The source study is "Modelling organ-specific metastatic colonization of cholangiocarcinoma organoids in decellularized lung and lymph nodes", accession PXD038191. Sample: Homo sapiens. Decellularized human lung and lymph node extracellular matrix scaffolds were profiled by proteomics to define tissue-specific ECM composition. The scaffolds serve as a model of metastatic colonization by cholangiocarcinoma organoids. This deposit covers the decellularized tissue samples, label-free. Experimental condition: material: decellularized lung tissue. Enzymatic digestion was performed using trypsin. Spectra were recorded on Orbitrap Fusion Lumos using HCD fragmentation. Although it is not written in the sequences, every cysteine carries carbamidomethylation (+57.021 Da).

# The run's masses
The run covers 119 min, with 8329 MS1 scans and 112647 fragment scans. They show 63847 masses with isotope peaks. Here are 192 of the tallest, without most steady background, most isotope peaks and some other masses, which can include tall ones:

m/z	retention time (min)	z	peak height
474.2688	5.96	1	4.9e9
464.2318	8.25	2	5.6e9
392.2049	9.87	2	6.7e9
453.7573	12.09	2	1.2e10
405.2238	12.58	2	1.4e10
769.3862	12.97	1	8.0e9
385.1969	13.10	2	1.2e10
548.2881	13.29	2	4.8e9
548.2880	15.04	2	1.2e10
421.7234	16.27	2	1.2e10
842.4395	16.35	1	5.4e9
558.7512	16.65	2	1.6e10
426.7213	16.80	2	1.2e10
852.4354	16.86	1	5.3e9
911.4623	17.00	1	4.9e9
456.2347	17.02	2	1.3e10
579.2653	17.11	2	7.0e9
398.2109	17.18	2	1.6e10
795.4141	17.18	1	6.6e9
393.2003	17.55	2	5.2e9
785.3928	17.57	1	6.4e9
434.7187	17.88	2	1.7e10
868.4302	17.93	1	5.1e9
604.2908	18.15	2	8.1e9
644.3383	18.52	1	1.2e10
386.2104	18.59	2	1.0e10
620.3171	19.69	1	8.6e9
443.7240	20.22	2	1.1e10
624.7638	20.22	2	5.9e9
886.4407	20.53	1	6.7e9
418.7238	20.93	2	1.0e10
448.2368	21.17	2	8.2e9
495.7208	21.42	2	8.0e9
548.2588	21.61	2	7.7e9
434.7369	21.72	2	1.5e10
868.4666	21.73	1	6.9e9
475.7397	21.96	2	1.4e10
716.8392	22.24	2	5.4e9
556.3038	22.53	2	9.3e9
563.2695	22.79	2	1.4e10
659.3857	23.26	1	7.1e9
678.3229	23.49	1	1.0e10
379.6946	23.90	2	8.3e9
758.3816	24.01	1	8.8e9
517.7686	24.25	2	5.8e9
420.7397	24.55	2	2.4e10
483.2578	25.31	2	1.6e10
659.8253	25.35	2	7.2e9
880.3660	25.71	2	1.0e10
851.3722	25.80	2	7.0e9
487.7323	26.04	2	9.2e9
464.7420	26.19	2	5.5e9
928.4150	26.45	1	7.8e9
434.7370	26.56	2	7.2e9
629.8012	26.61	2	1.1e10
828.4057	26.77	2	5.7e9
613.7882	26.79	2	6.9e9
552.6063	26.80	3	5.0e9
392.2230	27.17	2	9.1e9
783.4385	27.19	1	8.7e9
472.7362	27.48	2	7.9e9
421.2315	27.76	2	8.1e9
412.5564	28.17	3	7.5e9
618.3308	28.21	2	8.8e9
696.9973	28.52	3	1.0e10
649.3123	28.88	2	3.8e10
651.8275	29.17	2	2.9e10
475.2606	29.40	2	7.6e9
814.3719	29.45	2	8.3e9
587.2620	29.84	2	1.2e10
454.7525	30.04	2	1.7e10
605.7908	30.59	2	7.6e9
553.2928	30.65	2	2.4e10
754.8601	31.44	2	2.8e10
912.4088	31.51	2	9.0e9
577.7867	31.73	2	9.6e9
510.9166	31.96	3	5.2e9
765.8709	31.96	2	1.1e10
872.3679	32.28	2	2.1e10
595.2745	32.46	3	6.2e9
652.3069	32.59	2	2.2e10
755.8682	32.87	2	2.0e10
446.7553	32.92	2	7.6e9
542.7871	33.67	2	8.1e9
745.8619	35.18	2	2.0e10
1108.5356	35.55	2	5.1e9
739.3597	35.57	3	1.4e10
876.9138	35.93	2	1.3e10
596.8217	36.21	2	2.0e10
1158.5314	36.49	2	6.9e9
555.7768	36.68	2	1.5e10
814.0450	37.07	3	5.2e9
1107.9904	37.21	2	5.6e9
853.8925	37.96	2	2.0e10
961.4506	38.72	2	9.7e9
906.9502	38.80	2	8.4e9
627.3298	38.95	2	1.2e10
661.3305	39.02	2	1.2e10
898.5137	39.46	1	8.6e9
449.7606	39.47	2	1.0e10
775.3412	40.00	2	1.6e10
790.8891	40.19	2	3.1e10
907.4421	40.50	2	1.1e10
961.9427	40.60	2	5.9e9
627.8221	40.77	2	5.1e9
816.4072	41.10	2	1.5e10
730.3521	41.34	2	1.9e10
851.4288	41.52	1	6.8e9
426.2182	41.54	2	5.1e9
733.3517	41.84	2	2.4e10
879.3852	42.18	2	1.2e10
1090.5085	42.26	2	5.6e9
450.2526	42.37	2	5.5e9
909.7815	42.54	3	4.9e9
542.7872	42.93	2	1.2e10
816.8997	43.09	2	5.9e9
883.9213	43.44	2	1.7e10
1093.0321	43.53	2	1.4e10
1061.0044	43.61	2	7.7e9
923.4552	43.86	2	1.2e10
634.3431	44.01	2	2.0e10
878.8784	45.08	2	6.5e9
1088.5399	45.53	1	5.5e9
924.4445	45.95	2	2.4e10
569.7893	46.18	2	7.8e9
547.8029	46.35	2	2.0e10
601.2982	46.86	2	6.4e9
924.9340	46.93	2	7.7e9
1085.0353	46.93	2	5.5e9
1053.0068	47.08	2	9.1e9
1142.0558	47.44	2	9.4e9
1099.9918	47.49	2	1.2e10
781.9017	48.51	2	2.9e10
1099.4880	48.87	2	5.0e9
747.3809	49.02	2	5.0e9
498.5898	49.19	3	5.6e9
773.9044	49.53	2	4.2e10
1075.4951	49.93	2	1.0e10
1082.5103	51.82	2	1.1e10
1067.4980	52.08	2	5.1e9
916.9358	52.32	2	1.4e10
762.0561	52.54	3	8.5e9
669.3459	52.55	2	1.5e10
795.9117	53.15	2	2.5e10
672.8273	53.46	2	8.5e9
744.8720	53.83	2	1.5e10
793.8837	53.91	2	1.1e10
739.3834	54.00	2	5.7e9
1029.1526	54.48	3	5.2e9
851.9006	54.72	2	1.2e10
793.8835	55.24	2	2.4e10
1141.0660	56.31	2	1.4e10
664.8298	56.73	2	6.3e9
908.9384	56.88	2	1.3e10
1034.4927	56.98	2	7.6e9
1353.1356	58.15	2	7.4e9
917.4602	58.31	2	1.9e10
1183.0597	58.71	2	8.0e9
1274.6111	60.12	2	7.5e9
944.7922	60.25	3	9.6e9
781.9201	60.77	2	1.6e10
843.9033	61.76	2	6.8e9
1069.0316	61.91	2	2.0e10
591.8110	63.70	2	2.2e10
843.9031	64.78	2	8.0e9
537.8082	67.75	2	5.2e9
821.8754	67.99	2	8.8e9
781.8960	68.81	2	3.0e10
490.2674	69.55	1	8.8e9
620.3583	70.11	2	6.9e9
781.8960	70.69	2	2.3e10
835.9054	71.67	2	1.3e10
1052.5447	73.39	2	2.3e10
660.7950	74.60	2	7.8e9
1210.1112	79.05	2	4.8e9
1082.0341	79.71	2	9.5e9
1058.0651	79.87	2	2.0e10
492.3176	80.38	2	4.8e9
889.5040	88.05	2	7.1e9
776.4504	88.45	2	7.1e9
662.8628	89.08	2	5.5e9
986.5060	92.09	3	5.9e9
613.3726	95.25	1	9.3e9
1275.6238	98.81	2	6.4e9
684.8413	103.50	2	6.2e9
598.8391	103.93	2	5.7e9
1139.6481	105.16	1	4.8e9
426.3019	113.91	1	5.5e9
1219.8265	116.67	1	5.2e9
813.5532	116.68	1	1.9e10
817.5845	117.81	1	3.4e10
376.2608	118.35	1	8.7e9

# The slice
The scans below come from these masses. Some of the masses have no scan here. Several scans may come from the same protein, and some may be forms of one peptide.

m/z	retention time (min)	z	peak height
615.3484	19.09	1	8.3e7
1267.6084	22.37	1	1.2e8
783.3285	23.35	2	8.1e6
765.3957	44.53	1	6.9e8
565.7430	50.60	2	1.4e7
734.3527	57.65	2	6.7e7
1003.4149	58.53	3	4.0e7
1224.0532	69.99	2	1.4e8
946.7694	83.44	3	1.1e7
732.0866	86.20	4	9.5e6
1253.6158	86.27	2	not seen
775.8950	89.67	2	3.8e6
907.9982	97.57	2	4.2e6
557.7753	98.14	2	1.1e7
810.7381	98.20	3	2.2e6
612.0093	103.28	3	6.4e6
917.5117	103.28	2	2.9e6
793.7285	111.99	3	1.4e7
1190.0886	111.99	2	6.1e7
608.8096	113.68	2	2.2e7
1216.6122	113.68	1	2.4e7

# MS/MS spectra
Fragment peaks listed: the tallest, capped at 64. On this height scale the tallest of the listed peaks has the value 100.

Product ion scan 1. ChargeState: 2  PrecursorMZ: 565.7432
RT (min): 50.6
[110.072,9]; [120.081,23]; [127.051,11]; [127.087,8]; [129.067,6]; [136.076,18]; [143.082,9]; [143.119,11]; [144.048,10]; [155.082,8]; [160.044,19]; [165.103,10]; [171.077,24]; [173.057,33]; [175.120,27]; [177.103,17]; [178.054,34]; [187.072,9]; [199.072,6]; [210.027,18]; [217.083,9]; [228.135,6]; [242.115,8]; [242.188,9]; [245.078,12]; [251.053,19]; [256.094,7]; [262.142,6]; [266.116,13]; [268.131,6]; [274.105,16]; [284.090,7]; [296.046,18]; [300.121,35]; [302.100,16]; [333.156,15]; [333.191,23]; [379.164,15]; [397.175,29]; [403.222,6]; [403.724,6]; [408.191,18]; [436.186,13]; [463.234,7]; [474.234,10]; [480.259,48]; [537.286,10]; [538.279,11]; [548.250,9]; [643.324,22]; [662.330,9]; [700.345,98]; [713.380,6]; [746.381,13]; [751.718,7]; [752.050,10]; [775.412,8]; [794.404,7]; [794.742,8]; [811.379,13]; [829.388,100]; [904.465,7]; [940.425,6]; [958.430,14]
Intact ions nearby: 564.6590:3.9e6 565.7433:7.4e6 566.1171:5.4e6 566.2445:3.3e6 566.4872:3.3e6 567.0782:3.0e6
Annotated peaks:
y1+	175.120
y3+	333.191
y4+	480.259
y5+	643.324
y6+	700.345
y7+	829.388
y8+	958.430
b2+	173.057
b3+	302.100
y4-NH3+	463.234
y7-H2O+	811.379
y8-H2O+	940.425
b3-H2O+	284.090
a3+	274.105
internal-EG	187.072
internal-N(+0.98)E-CO	217.083
internal-N(+0.98)E	245.078
F immonium	120.081
Y immonium	136.076
Top candidate: GN(+0.98)EEGYFGTR (highly likely)

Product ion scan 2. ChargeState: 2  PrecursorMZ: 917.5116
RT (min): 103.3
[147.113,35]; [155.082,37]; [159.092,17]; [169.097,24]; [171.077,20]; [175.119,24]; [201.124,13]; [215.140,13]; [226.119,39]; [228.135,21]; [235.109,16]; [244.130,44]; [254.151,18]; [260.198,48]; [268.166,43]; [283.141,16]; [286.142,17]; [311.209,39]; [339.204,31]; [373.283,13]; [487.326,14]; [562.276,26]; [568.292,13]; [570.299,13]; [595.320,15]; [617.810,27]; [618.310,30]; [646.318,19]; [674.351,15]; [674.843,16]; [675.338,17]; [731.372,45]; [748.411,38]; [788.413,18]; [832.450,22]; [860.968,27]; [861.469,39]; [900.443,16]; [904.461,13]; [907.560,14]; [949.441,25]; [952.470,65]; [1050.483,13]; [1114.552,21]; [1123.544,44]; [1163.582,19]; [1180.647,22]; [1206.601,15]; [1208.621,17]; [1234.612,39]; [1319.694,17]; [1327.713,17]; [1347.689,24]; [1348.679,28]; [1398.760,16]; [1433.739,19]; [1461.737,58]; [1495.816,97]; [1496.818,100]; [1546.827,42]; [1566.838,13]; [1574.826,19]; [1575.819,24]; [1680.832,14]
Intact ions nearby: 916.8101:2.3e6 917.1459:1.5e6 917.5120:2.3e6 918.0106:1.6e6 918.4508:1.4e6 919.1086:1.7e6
Annotated peaks:
y1+	147.113
y2+	260.198
y3+	373.283
y4+	487.326
y11+	1180.647
y12+	1327.713
y13+	1398.760
y14+	1495.816
y14++	748.411
y15+	1566.838
y16++	832.450
y17++	860.968
b3+	268.166
b4+	339.204
b10+	949.441
b11+	1050.483
b12+	1163.582
b13+	1234.612
b14+	1347.689
b15+	1461.737
b16+	1574.826
a4+	311.209
a14+	1319.694
a15+	1433.739
a16+	1546.827
internal-GPA	226.119
y17++ 13C	861.469
y14+ 13C	1496.818
b16+ 13C	1575.819
Top candidate: IGPAPAFTGDTIALNIIK and a sodium ion in place of a proton (+21.982 Da), position not fixed by the fragments (highly likely)

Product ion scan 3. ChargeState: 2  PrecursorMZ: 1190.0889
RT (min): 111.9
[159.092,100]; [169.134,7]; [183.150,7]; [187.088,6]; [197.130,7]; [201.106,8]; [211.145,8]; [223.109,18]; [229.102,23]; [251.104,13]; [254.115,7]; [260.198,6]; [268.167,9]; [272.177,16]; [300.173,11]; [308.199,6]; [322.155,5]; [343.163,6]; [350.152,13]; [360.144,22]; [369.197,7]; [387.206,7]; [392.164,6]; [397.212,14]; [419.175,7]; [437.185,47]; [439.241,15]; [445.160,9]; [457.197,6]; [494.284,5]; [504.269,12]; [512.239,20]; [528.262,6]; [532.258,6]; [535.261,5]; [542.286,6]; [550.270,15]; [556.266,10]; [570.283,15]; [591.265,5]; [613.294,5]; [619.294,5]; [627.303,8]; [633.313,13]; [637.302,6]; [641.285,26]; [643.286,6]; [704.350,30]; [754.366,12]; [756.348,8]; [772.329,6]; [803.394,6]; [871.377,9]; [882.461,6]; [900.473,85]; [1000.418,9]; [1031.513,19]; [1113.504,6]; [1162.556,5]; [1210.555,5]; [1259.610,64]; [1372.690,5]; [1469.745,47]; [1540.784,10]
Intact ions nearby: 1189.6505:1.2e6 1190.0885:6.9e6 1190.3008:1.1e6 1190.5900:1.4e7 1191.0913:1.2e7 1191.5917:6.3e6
Annotated peaks:
y2+	260.198
y4+	504.269
y5+	633.313
y6+	704.350
y8+	900.473
y9+	1031.513
y10+	1162.556
y11+	1259.610
y12+	1372.690
y13+	1469.745
y14+	1540.784
b2+	251.104
b3+	437.185
b4+	550.270
b5+	637.302
y8-H2O+	882.461
b3-H2O+	419.175
b4-H2O+	532.258
b5-H2O+	619.294
a2+	223.109
internal-PV-CO	169.134
internal-PL-CO	183.150
internal-PV	197.130
internal-PM-CO	201.106
internal-PL	211.145
internal-PM	229.102
internal-PVA	268.167
internal-WL-CO	272.177
internal-WL	300.173
internal-PLP	308.199
internal-YW-CO	322.155
internal-YW	350.152
internal-PMM	360.144
internal-WLS-H2O	369.197
internal-WLS	387.206
internal-PVAE	397.212
internal-PLPM	439.241
internal-AEDE	445.160
internal-PMMP	457.197
internal-PVAED	512.239
internal-PMMPV	556.266
internal-PLPMM	570.283
internal-PMMPVA	627.303
internal-PVAEDE	641.285
W immonium	159.092
Top candidate: SYWLSTTAPLPMMPVAEDEIK (almost certain)

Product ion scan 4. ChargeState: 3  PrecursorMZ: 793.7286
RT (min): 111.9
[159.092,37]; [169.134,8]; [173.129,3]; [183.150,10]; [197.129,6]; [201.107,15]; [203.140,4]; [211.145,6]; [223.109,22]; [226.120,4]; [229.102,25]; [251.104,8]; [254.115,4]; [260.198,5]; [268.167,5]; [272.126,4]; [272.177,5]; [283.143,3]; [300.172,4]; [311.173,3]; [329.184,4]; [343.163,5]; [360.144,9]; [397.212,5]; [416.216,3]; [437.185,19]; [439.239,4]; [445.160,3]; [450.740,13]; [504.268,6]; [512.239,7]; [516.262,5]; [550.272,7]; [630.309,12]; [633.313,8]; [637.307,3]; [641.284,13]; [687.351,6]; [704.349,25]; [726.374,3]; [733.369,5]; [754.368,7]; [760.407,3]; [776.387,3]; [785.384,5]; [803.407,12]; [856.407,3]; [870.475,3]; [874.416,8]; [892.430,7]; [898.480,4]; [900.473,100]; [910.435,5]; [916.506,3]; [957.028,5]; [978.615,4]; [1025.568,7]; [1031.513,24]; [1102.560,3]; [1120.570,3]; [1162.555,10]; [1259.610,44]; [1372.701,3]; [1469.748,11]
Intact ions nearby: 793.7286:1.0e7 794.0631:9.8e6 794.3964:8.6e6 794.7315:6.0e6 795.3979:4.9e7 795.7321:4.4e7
The same neutral mass as scan 3, at another charge and at about the same time. Recurring here: scan 3's y5+, y6+, y8+, y9+, y10+, y11+, y12+ and y13+.
Annotated peaks:
y2+	260.198
y4+	504.268
y5+	633.313
y6+	704.349
y8+	900.473
y8++	450.740
y9+	1031.513
y9++	516.262
y10+	1162.555
y11+	1259.610
y11++	630.309
y12+	1372.701
y13+	1469.748
b2+	251.104
b3+	437.185
b4+	550.272
b5+	637.307
b8+	910.435
b10+	1120.570
y13-H2O++	726.374
b8-H2O+	892.430
b10-H2O+	1102.560
a2+	223.109
internal-PV-CO	169.134
internal-PL-CO	183.150
internal-PV	197.129
internal-PM-CO	201.107
internal-PL	211.145
internal-PM	229.102
internal-PVA	268.167
internal-WL-CO	272.177
internal-WL	300.172
internal-PMM	360.144
internal-PVAE	397.212
internal-PLPM	439.239
internal-AEDE	445.160
internal-PVAED	512.239
internal-PVAEDE	641.284
W immonium	159.092
Top candidate: SYWLSTTAPLPMMPVAEDEIK (almost certain)

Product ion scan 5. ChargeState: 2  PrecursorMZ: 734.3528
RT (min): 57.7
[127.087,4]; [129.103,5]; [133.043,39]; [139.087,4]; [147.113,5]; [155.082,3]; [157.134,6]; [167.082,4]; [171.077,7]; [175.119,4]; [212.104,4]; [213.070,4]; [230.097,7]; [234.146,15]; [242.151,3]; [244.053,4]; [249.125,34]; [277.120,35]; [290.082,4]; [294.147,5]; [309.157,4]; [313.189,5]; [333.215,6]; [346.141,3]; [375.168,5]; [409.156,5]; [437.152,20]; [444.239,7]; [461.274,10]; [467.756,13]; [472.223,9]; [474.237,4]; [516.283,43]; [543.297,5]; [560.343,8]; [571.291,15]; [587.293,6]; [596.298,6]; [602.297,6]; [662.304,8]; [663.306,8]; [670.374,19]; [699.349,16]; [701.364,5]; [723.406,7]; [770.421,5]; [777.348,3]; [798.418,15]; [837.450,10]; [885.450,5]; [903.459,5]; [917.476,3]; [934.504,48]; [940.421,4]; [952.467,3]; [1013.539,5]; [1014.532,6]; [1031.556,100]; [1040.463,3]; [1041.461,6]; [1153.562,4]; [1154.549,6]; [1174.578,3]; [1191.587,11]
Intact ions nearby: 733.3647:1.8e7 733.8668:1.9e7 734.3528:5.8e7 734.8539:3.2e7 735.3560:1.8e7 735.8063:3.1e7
Annotated peaks:
y1+	147.113
y2+	234.146
y3+	333.215
y4+	461.274
y5+	560.343
y6+	723.406
y7+	837.450
y8+	934.504
y8++	467.756
y9+	1031.556
y9++	516.283
y10+	1191.587
y10++	596.298
b2+	277.120
b3+	437.152
y1-H2O+	129.103
y8-NH3+	917.476
y9-H2O+	1013.539
y9-NH3+	1014.532
y10-H2O++	587.293
a2+	249.125
a3+	409.156
internal-PN	212.104
internal-EC	290.082
internal-PPN	309.157
internal-PNY	375.168
internal-PPNY	472.223
internal-PNYV	474.237
internal-PPNYV	571.291
internal-PNYVQ	602.297
internal-PPNYVQ	699.349
internal-PNYVQV	701.364
C(cam) immonium	133.043
Top candidate: FECPPNYVQVSK (almost certain)

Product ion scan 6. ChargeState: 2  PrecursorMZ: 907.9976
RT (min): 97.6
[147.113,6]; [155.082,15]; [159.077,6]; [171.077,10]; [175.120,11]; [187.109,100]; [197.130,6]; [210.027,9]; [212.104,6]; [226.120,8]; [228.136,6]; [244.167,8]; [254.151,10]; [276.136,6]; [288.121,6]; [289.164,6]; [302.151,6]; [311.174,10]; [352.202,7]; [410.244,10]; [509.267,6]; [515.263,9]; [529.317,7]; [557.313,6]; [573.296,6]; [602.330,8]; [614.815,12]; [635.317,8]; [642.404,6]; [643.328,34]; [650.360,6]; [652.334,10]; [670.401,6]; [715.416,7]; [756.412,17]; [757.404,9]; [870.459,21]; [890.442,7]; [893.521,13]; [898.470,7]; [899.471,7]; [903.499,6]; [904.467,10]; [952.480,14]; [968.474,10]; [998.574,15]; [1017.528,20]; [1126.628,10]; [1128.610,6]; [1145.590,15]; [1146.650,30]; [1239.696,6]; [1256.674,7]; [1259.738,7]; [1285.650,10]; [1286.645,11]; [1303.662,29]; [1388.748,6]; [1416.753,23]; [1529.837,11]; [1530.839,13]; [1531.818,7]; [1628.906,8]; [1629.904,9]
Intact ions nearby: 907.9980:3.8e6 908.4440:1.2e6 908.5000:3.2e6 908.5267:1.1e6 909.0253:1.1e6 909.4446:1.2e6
Annotated peaks:
y2+	187.109
b3+	352.202
b4+	515.263
b5+	643.328
b6+	756.412
b7+	870.459
b8+	1017.528
b8++	509.267
b9+	1145.590
b9++	573.296
b11+	1303.662
b11++	652.334
b12+	1416.753
b13+	1529.837
b14+	1628.906
b2-H2O+	197.130
b10-H2O++	614.815
b11-H2O+	1285.650
b11-NH3+	1286.645
a12+	1388.748
internal-TG	159.077
internal-LN	228.136
internal-FQ	276.136
b13+ 13C	1530.839
b14+ 13C	1629.904
Top candidate: ITHYQLNFQTGLLVPA (almost certain)

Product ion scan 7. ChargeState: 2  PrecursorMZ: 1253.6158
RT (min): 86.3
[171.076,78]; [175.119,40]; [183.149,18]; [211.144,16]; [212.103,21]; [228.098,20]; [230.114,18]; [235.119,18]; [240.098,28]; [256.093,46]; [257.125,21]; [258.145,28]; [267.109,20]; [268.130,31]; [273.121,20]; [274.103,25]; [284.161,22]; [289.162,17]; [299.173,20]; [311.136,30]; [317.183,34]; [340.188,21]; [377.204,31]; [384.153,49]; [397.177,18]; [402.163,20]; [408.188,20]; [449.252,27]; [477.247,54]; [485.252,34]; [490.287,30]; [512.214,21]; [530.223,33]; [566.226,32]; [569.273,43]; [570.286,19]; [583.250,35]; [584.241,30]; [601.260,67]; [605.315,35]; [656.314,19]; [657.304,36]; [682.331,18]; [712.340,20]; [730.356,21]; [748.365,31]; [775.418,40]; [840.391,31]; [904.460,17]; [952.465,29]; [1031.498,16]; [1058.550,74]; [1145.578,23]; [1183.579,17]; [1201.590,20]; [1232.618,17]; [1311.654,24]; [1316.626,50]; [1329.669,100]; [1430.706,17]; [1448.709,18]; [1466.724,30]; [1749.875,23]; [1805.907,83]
Annotated peaks:
y3+	377.204
y4+	490.287
y5+	605.315
y7+	775.418
y9+	1058.550
y10+	1145.578
y11+	1232.618
y12+	1329.669
y13+	1466.724
y16+	1805.907
b3+	274.103
b4+	402.163
b5+	530.223
b6+	601.260
y2-H2O+	258.145
y12-H2O+	1311.654
y13-H2O+	1448.709
b3-H2O+	256.093
b4-H2O+	384.153
b5-H2O+	512.214
b6-H2O+	583.250
internal-PL-CO	183.149
internal-PL	211.144
internal-TQ-H2O	212.103
internal-TQ	230.114
internal-HP	235.119
internal-QQ	257.125
internal-EH	267.109
internal-QAV	299.173
internal-PLE	340.188
internal-PLEH	477.247
internal-PWGLN(+0.98)	569.273
Top candidate: DGTQQAVPLEHPSSPWGLN(+0.98)LTEK picked at isotope +1 (highly likely)

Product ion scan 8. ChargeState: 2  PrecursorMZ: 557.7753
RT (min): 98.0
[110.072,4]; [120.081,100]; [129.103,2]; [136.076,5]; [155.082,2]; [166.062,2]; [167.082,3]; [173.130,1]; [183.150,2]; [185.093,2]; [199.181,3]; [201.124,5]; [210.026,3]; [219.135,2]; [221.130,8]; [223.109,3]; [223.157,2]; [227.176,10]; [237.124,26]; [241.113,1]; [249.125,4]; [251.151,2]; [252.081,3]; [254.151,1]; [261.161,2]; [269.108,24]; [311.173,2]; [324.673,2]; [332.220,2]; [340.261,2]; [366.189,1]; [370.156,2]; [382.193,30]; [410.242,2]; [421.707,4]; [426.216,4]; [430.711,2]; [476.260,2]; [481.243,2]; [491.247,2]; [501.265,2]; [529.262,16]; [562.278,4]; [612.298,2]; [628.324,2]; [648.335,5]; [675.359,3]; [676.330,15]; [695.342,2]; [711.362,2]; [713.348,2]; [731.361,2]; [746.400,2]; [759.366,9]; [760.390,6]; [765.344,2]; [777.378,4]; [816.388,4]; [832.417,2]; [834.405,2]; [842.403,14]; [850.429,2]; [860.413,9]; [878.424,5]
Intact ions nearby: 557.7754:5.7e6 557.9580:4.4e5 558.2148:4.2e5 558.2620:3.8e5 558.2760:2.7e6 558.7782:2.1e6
Annotated peaks:
y2+	237.124
b2+	269.108
b3+	382.193
b4+	529.262
b5+	676.330
b6+	777.378
b7+	878.424
b6-H2O+	759.366
b7-H2O+	860.413
b7-H2O++	430.711
a2+	241.113
a4+	501.265
a5+	648.335
a7+	850.429
internal-FT-CO	221.130
internal-HI-CO	223.157
internal-FT	249.125
internal-HI	251.151
internal-IF	261.161
H immonium	110.072
F immonium	120.081
Top candidate: MHIFFTTFA (almost certain)

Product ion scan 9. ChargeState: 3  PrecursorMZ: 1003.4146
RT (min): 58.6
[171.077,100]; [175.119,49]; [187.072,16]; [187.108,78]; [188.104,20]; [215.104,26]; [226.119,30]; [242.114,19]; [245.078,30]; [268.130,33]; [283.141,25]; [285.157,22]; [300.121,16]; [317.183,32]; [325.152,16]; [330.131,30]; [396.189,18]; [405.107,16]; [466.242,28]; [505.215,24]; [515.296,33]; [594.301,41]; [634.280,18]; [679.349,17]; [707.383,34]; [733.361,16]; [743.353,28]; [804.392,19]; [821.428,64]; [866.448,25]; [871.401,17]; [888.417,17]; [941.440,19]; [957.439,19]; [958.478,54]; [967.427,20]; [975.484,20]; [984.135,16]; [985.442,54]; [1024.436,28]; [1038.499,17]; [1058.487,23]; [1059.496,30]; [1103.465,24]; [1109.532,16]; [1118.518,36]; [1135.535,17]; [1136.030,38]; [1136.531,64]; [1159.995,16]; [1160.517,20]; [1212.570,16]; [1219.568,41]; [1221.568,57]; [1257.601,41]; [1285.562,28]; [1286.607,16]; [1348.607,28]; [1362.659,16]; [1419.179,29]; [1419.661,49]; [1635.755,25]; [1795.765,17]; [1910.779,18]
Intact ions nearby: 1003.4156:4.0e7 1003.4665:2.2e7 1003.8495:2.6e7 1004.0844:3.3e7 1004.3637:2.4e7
Annotated peaks:
y1+	175.119
y4+	466.242
y5+	594.301
y6+	707.383
y7+	821.428
y8+	958.478
y9+	1118.518
y10+	1219.568
y11+	1348.607
y12+	1419.661
y15+	1795.765
y16+	1910.779
y17++	1024.436
y19++	1103.465
y20++	1159.995
b2+	215.104
b3+	330.131
y7-NH3+	804.392
a2+	187.108
internal-DEC	405.107
Top candidate: DVDECALGTHN(+0.98)CSEAETCHNIQGSFR (highly likely)

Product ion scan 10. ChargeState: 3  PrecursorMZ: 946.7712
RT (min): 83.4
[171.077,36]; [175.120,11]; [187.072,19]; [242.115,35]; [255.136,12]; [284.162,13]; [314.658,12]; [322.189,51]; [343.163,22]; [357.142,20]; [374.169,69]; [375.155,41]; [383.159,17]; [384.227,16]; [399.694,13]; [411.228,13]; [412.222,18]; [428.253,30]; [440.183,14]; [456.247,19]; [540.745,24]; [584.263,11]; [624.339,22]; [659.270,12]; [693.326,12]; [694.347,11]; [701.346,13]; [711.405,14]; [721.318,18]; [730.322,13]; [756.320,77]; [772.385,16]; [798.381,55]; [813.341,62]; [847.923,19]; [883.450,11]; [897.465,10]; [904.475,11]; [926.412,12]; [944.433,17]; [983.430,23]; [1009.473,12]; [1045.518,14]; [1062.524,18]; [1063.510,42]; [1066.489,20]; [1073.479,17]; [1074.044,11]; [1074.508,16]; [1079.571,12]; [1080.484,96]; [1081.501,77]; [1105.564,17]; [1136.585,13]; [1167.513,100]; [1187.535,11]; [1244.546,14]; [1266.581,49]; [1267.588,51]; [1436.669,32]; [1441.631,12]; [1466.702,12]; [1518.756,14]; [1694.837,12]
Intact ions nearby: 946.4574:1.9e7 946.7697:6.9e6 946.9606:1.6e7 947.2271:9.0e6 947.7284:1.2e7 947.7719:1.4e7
Annotated peaks:
y1+	175.120
y2+	322.189
y7+	926.412
y8+	983.430
y9+	1080.484
y9++	540.745
y10+	1167.513
y10++	584.263
y11+	1266.581
y13+	1466.702
b6+	701.346
b7+	772.385
b9+	944.433
b10+	1073.479
b13+	1244.546
b15++	730.322
b15-H2O+	1441.631
b15-H2O++	721.318
internal-SPG	242.115
internal-VSP	284.162
internal-QSLV	428.253
y11+ 13C	1267.588
Top candidate: FLMHTAAGDEGGGQSLVSPGSCLEDFR (almost certain)

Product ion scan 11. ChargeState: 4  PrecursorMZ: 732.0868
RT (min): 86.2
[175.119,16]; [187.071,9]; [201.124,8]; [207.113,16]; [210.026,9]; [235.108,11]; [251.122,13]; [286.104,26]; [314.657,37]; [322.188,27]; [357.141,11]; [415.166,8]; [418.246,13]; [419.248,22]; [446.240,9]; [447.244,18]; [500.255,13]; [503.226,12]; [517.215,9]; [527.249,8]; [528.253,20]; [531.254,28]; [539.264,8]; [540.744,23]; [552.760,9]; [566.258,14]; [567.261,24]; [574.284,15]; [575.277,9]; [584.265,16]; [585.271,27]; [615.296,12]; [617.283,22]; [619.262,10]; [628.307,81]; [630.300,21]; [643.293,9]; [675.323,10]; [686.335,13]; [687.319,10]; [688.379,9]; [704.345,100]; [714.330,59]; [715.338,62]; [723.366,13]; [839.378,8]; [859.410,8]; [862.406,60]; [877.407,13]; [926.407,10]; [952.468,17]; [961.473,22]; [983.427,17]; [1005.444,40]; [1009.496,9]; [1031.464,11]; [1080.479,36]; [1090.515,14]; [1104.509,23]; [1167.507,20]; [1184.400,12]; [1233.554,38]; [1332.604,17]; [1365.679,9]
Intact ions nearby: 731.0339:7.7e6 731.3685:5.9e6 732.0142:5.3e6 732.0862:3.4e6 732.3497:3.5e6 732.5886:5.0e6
Relative to scan 10, the neutral mass is about 87.03 Da heavier. Recurring here: that scan's y1+, y2+, y7+, y8+, y9+, y9++, y10+ and y10++. Shifted by that mass: that scan's b7+ to 859.410 (b8+ here), b9+ to 1031.464 (b10+ here).
Annotated peaks:
y1+	175.119
y2+	322.188
y4+	566.258
y6+	839.378
y7+	926.407
y8+	983.427
y9+	1080.479
y9++	540.744
y10+	1167.507
y10++	584.265
y19++	1005.444
b2+	235.108
b8+	859.410
b10+	1031.464
a2+	207.113
Top candidate: SFLMHTAAGDEGGGQSLVSPGSCLEDFR (highly likely)

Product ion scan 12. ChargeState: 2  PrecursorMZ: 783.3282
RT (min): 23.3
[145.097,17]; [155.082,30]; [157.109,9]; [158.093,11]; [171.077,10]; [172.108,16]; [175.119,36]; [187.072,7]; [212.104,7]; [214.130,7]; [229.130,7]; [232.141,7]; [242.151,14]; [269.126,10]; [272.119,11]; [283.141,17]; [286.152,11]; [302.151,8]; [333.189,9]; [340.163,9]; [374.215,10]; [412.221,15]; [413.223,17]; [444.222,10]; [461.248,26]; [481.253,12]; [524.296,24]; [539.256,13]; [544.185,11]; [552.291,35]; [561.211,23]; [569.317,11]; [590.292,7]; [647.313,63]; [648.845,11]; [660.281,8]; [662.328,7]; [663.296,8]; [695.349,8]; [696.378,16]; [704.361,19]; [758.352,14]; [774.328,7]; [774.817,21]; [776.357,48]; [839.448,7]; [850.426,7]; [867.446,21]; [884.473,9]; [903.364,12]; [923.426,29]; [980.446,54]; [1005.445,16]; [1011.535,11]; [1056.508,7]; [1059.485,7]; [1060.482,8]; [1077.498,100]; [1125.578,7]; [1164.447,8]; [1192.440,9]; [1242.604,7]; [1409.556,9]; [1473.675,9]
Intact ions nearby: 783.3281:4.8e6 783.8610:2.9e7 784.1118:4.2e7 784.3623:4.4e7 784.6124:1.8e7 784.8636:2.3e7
Annotated peaks:
y1+	175.119
y3+	374.215
y5+	663.296
y8+	1005.445
y11+	1409.556
b4+	561.211
b5+	660.281
b6+	774.328
b7+	903.364
b9+	1192.440
y1-H2O+	157.109
y1-NH3+	158.093
y2-NH3+	286.152
b4-NH3+	544.185
a9+	1164.447
parent-NH3++	774.817
Top candidate: RCEDVNECEAQR (almost certain)

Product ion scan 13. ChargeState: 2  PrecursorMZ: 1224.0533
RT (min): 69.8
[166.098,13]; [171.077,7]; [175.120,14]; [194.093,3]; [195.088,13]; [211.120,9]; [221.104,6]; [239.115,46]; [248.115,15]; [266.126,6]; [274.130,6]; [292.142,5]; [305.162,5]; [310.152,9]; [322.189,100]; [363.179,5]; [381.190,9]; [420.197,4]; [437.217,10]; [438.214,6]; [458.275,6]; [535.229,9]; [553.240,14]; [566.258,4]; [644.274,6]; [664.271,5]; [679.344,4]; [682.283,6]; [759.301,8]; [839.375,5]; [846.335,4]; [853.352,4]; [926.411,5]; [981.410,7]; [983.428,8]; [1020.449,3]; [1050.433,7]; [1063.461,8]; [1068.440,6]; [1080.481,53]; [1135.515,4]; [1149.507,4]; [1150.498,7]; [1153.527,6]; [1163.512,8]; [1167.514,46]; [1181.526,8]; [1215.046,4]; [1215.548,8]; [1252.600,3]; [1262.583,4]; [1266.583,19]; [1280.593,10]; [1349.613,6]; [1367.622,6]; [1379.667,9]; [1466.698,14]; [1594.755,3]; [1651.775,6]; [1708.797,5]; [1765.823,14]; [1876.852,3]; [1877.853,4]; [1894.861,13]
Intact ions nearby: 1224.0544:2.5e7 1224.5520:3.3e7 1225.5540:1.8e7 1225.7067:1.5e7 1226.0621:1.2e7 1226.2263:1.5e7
Relative to scan 10, this peptide measures about 391.20 Da lighter. Shared peaks include scan 10's y1+, y2+, y7+, y8+, y9+, y10+, y11+ and y13+. Shifted by that mass: scan 10's b6+ to 310.152 (b3+ here), b7+ to 381.190 (b4+ here), b9+ to 553.240 (b6+ here), b10+ to 682.283 (b7+ here), b13+ to 853.352 (b10+ here).
Annotated peaks:
y1+	175.120
y2+	322.189
y3+	437.217
y4+	566.258
y5+	679.344
y6+	839.375
y7+	926.411
y8+	983.428
y9+	1080.481
y10+	1167.514
y11+	1266.583
y12+	1379.667
y13+	1466.698
y14+	1594.755
y15+	1651.775
y16+	1708.797
y17+	1765.823
y18+	1894.861
b2+	239.115
b3+	310.152
b4+	381.190
b5+	438.214
b6+	553.240
b7+	682.283
b10+	853.352
b11+	981.410
b12+	1068.440
b13+	1181.526
b14+	1280.593
b15+	1367.622
b22++	1063.461
y2-NH3+	305.162
y10-H2O+	1149.507
y10-NH3+	1150.498
y18-H2O+	1876.852
y18-NH3+	1877.853
b2-H2O+	221.104
b3-H2O+	292.142
b4-H2O+	363.179
b5-H2O+	420.197
b6-H2O+	535.229
b7-H2O+	664.271
b12-H2O+	1050.433
b13-H2O+	1163.512
b14-H2O+	1262.583
b15-H2O+	1349.613
a2+	211.120
a13+	1153.527
a14+	1252.600
parent-H2O++	1215.046
parent-NH3++	1215.548
internal-PGSCLE	644.274
Top candidate: HTAAGDEGGGQSLVSPGSCLEDFR (almost certain)

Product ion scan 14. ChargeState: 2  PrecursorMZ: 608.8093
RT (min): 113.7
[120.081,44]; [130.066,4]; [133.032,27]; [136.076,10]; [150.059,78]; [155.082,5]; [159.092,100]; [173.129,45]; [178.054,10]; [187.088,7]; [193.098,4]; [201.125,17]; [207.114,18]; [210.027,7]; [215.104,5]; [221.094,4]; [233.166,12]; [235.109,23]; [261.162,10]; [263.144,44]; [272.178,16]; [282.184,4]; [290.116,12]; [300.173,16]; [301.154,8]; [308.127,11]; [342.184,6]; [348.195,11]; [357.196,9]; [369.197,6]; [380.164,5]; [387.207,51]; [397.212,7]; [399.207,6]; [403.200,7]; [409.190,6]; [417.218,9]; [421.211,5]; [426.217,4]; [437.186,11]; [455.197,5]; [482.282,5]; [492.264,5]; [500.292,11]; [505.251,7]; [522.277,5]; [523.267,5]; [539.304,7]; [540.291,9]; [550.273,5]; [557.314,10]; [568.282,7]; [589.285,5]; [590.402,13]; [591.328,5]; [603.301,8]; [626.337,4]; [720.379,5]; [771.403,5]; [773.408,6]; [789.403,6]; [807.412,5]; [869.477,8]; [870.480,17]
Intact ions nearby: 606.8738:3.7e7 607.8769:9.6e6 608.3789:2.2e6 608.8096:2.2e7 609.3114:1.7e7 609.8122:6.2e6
Annotated peaks:
y1+	150.059
y2+	263.144
b2+	201.125
b3+	387.207
b4+	500.292
b5+	557.314
b6+	720.379
b7+	807.412
b3-H2O+	369.197
b4-H2O+	482.282
b5-H2O+	539.304
b7-H2O+	789.403
a2+	173.129
internal-GY-CO	193.098
internal-SF-CO	207.114
internal-GY	221.094
internal-FL-CO	233.166
internal-SF	235.109
internal-FL	261.162
internal-LW-CO	272.178
internal-GYS-H2O	290.116
internal-LW	300.173
internal-GYS	308.127
internal-SFL	348.195
internal-WIG	357.196
internal-IGYS	421.211
internal-GYSF	455.197
F immonium	120.081
Y immonium	136.076
W immonium	159.092
Top candidate: SLWIGYSFLM (almost certain)

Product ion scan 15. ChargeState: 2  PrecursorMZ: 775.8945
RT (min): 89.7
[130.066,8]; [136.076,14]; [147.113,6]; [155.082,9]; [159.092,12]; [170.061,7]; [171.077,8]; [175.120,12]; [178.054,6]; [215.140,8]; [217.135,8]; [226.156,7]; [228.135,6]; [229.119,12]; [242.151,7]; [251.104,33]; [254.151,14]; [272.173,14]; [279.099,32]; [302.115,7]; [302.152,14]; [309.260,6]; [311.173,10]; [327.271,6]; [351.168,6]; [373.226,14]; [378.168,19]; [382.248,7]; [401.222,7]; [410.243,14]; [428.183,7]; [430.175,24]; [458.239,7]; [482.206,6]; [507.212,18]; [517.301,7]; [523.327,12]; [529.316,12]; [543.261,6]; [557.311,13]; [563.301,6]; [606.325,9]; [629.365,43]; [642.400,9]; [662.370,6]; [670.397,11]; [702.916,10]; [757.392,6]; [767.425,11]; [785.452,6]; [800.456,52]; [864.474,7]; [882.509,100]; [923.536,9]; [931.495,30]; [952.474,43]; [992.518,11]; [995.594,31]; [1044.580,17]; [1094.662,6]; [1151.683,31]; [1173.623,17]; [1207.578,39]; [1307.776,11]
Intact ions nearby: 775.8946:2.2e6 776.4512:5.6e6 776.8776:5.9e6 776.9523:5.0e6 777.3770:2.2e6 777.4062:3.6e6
Annotated peaks:
y1+	147.113
y5+	517.301
y8+	800.456
y9+	931.495
y10+	1044.580
y11+	1173.623
b2+	279.099
b3+	378.168
b4+	507.212
a2+	251.104
Y immonium	136.076
Top candidate: N(+0.98)YVEIMPSVAEGIK (almost certain)

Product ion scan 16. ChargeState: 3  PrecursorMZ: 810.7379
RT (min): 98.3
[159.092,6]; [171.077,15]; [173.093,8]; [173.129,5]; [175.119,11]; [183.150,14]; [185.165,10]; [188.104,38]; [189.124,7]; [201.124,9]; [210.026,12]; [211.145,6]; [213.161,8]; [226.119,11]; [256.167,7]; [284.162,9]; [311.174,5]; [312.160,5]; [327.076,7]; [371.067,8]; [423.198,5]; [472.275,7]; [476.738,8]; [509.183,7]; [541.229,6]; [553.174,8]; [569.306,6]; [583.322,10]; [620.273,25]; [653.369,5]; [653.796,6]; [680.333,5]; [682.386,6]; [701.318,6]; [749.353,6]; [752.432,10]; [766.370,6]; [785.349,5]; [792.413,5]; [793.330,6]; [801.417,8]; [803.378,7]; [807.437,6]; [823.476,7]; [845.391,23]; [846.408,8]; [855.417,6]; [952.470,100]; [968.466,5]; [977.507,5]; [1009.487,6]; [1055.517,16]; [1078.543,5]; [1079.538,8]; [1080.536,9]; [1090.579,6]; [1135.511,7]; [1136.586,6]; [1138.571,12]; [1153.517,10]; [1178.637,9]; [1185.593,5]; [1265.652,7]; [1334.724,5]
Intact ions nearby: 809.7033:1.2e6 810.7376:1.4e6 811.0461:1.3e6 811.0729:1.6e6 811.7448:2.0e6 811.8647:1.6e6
Annotated peaks:
y5+	620.273
y7+	845.391
y7++	423.198
y9+	1055.517
y11+	1265.652
b7+	749.353
Top candidate: SEFSQVASN(+0.98)TIPLPLPQPN(+0.98)TCK (about even)

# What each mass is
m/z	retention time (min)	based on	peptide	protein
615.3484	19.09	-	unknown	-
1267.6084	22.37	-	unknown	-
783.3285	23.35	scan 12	RCEDVNECEAQR	FBLN2
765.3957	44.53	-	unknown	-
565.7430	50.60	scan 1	GN(+0.98)EEGYFGTR	FBLN2
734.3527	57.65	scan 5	FECPPNYVQVSK	FBLN2
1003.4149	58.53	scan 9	DVDECALGTHN(+0.98)CSEAETCHNIQGSFR	FBLN2
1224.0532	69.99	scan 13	HTAAGDEGGGQSLVSPGSCLEDFR	COL4A2
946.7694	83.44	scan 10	FLMHTAAGDEGGGQSLVSPGSCLEDFR	COL4A2
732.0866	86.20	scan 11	SFLMHTAAGDEGGGQSLVSPGSCLEDFR	COL4A2
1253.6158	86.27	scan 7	DGTQQAVPLEHPSSPWGLN(+0.98)LTEK picked at isotope +1	LTBP2
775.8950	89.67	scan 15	N(+0.98)YVEIMPSVAEGIK	WNT3A
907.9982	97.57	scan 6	ITHYQLNFQTGLLVPA	FBLN2
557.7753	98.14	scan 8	MHIFFTTFA	FBLN2
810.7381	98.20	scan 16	SEFSQVASN(+0.98)TIPLPLPQPN(+0.98)TCK (only a guess)	FBLN2, if the peptide is right
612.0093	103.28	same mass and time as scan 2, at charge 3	IGPAPAFTGDTIALNIIK plus a sodium ion in place of a proton (+21.982 Da), site not determined	FBLN2
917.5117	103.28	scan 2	IGPAPAFTGDTIALNIIK, carrying a sodium ion in place of a proton (+21.982 Da) at an undetermined site	FBLN2
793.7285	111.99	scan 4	SYWLSTTAPLPMMPVAEDEIK	COL4A2
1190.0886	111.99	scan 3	SYWLSTTAPLPMMPVAEDEIK	COL4A2
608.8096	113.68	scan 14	SLWIGYSFLM	COL4A2 (or a close relative)
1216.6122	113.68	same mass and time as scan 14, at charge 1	SLWIGYSFLM	COL4A2 (or a close relative)

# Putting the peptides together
- Scans 1, 2, 5, 6, 8, 9 and 12: 7 peptides of Fibulin-2 (FBLN2, P98095). These scans cover residues 940-951, 1025-1050, 1054-1065, 1086-1101, 1106-1133 and 1175-1183 of its 1184 residues. Scan 16 may belong here too.
- Scans 3, 4, 10, 11, 13 and 14: 5 peptides of Collagen alpha-2(IV) chain (COL4A2, P08572). These scans cover residues 1564-1584 and 1618-1651 of its 1712 residues. 1 of the peptides could also come from a close relative.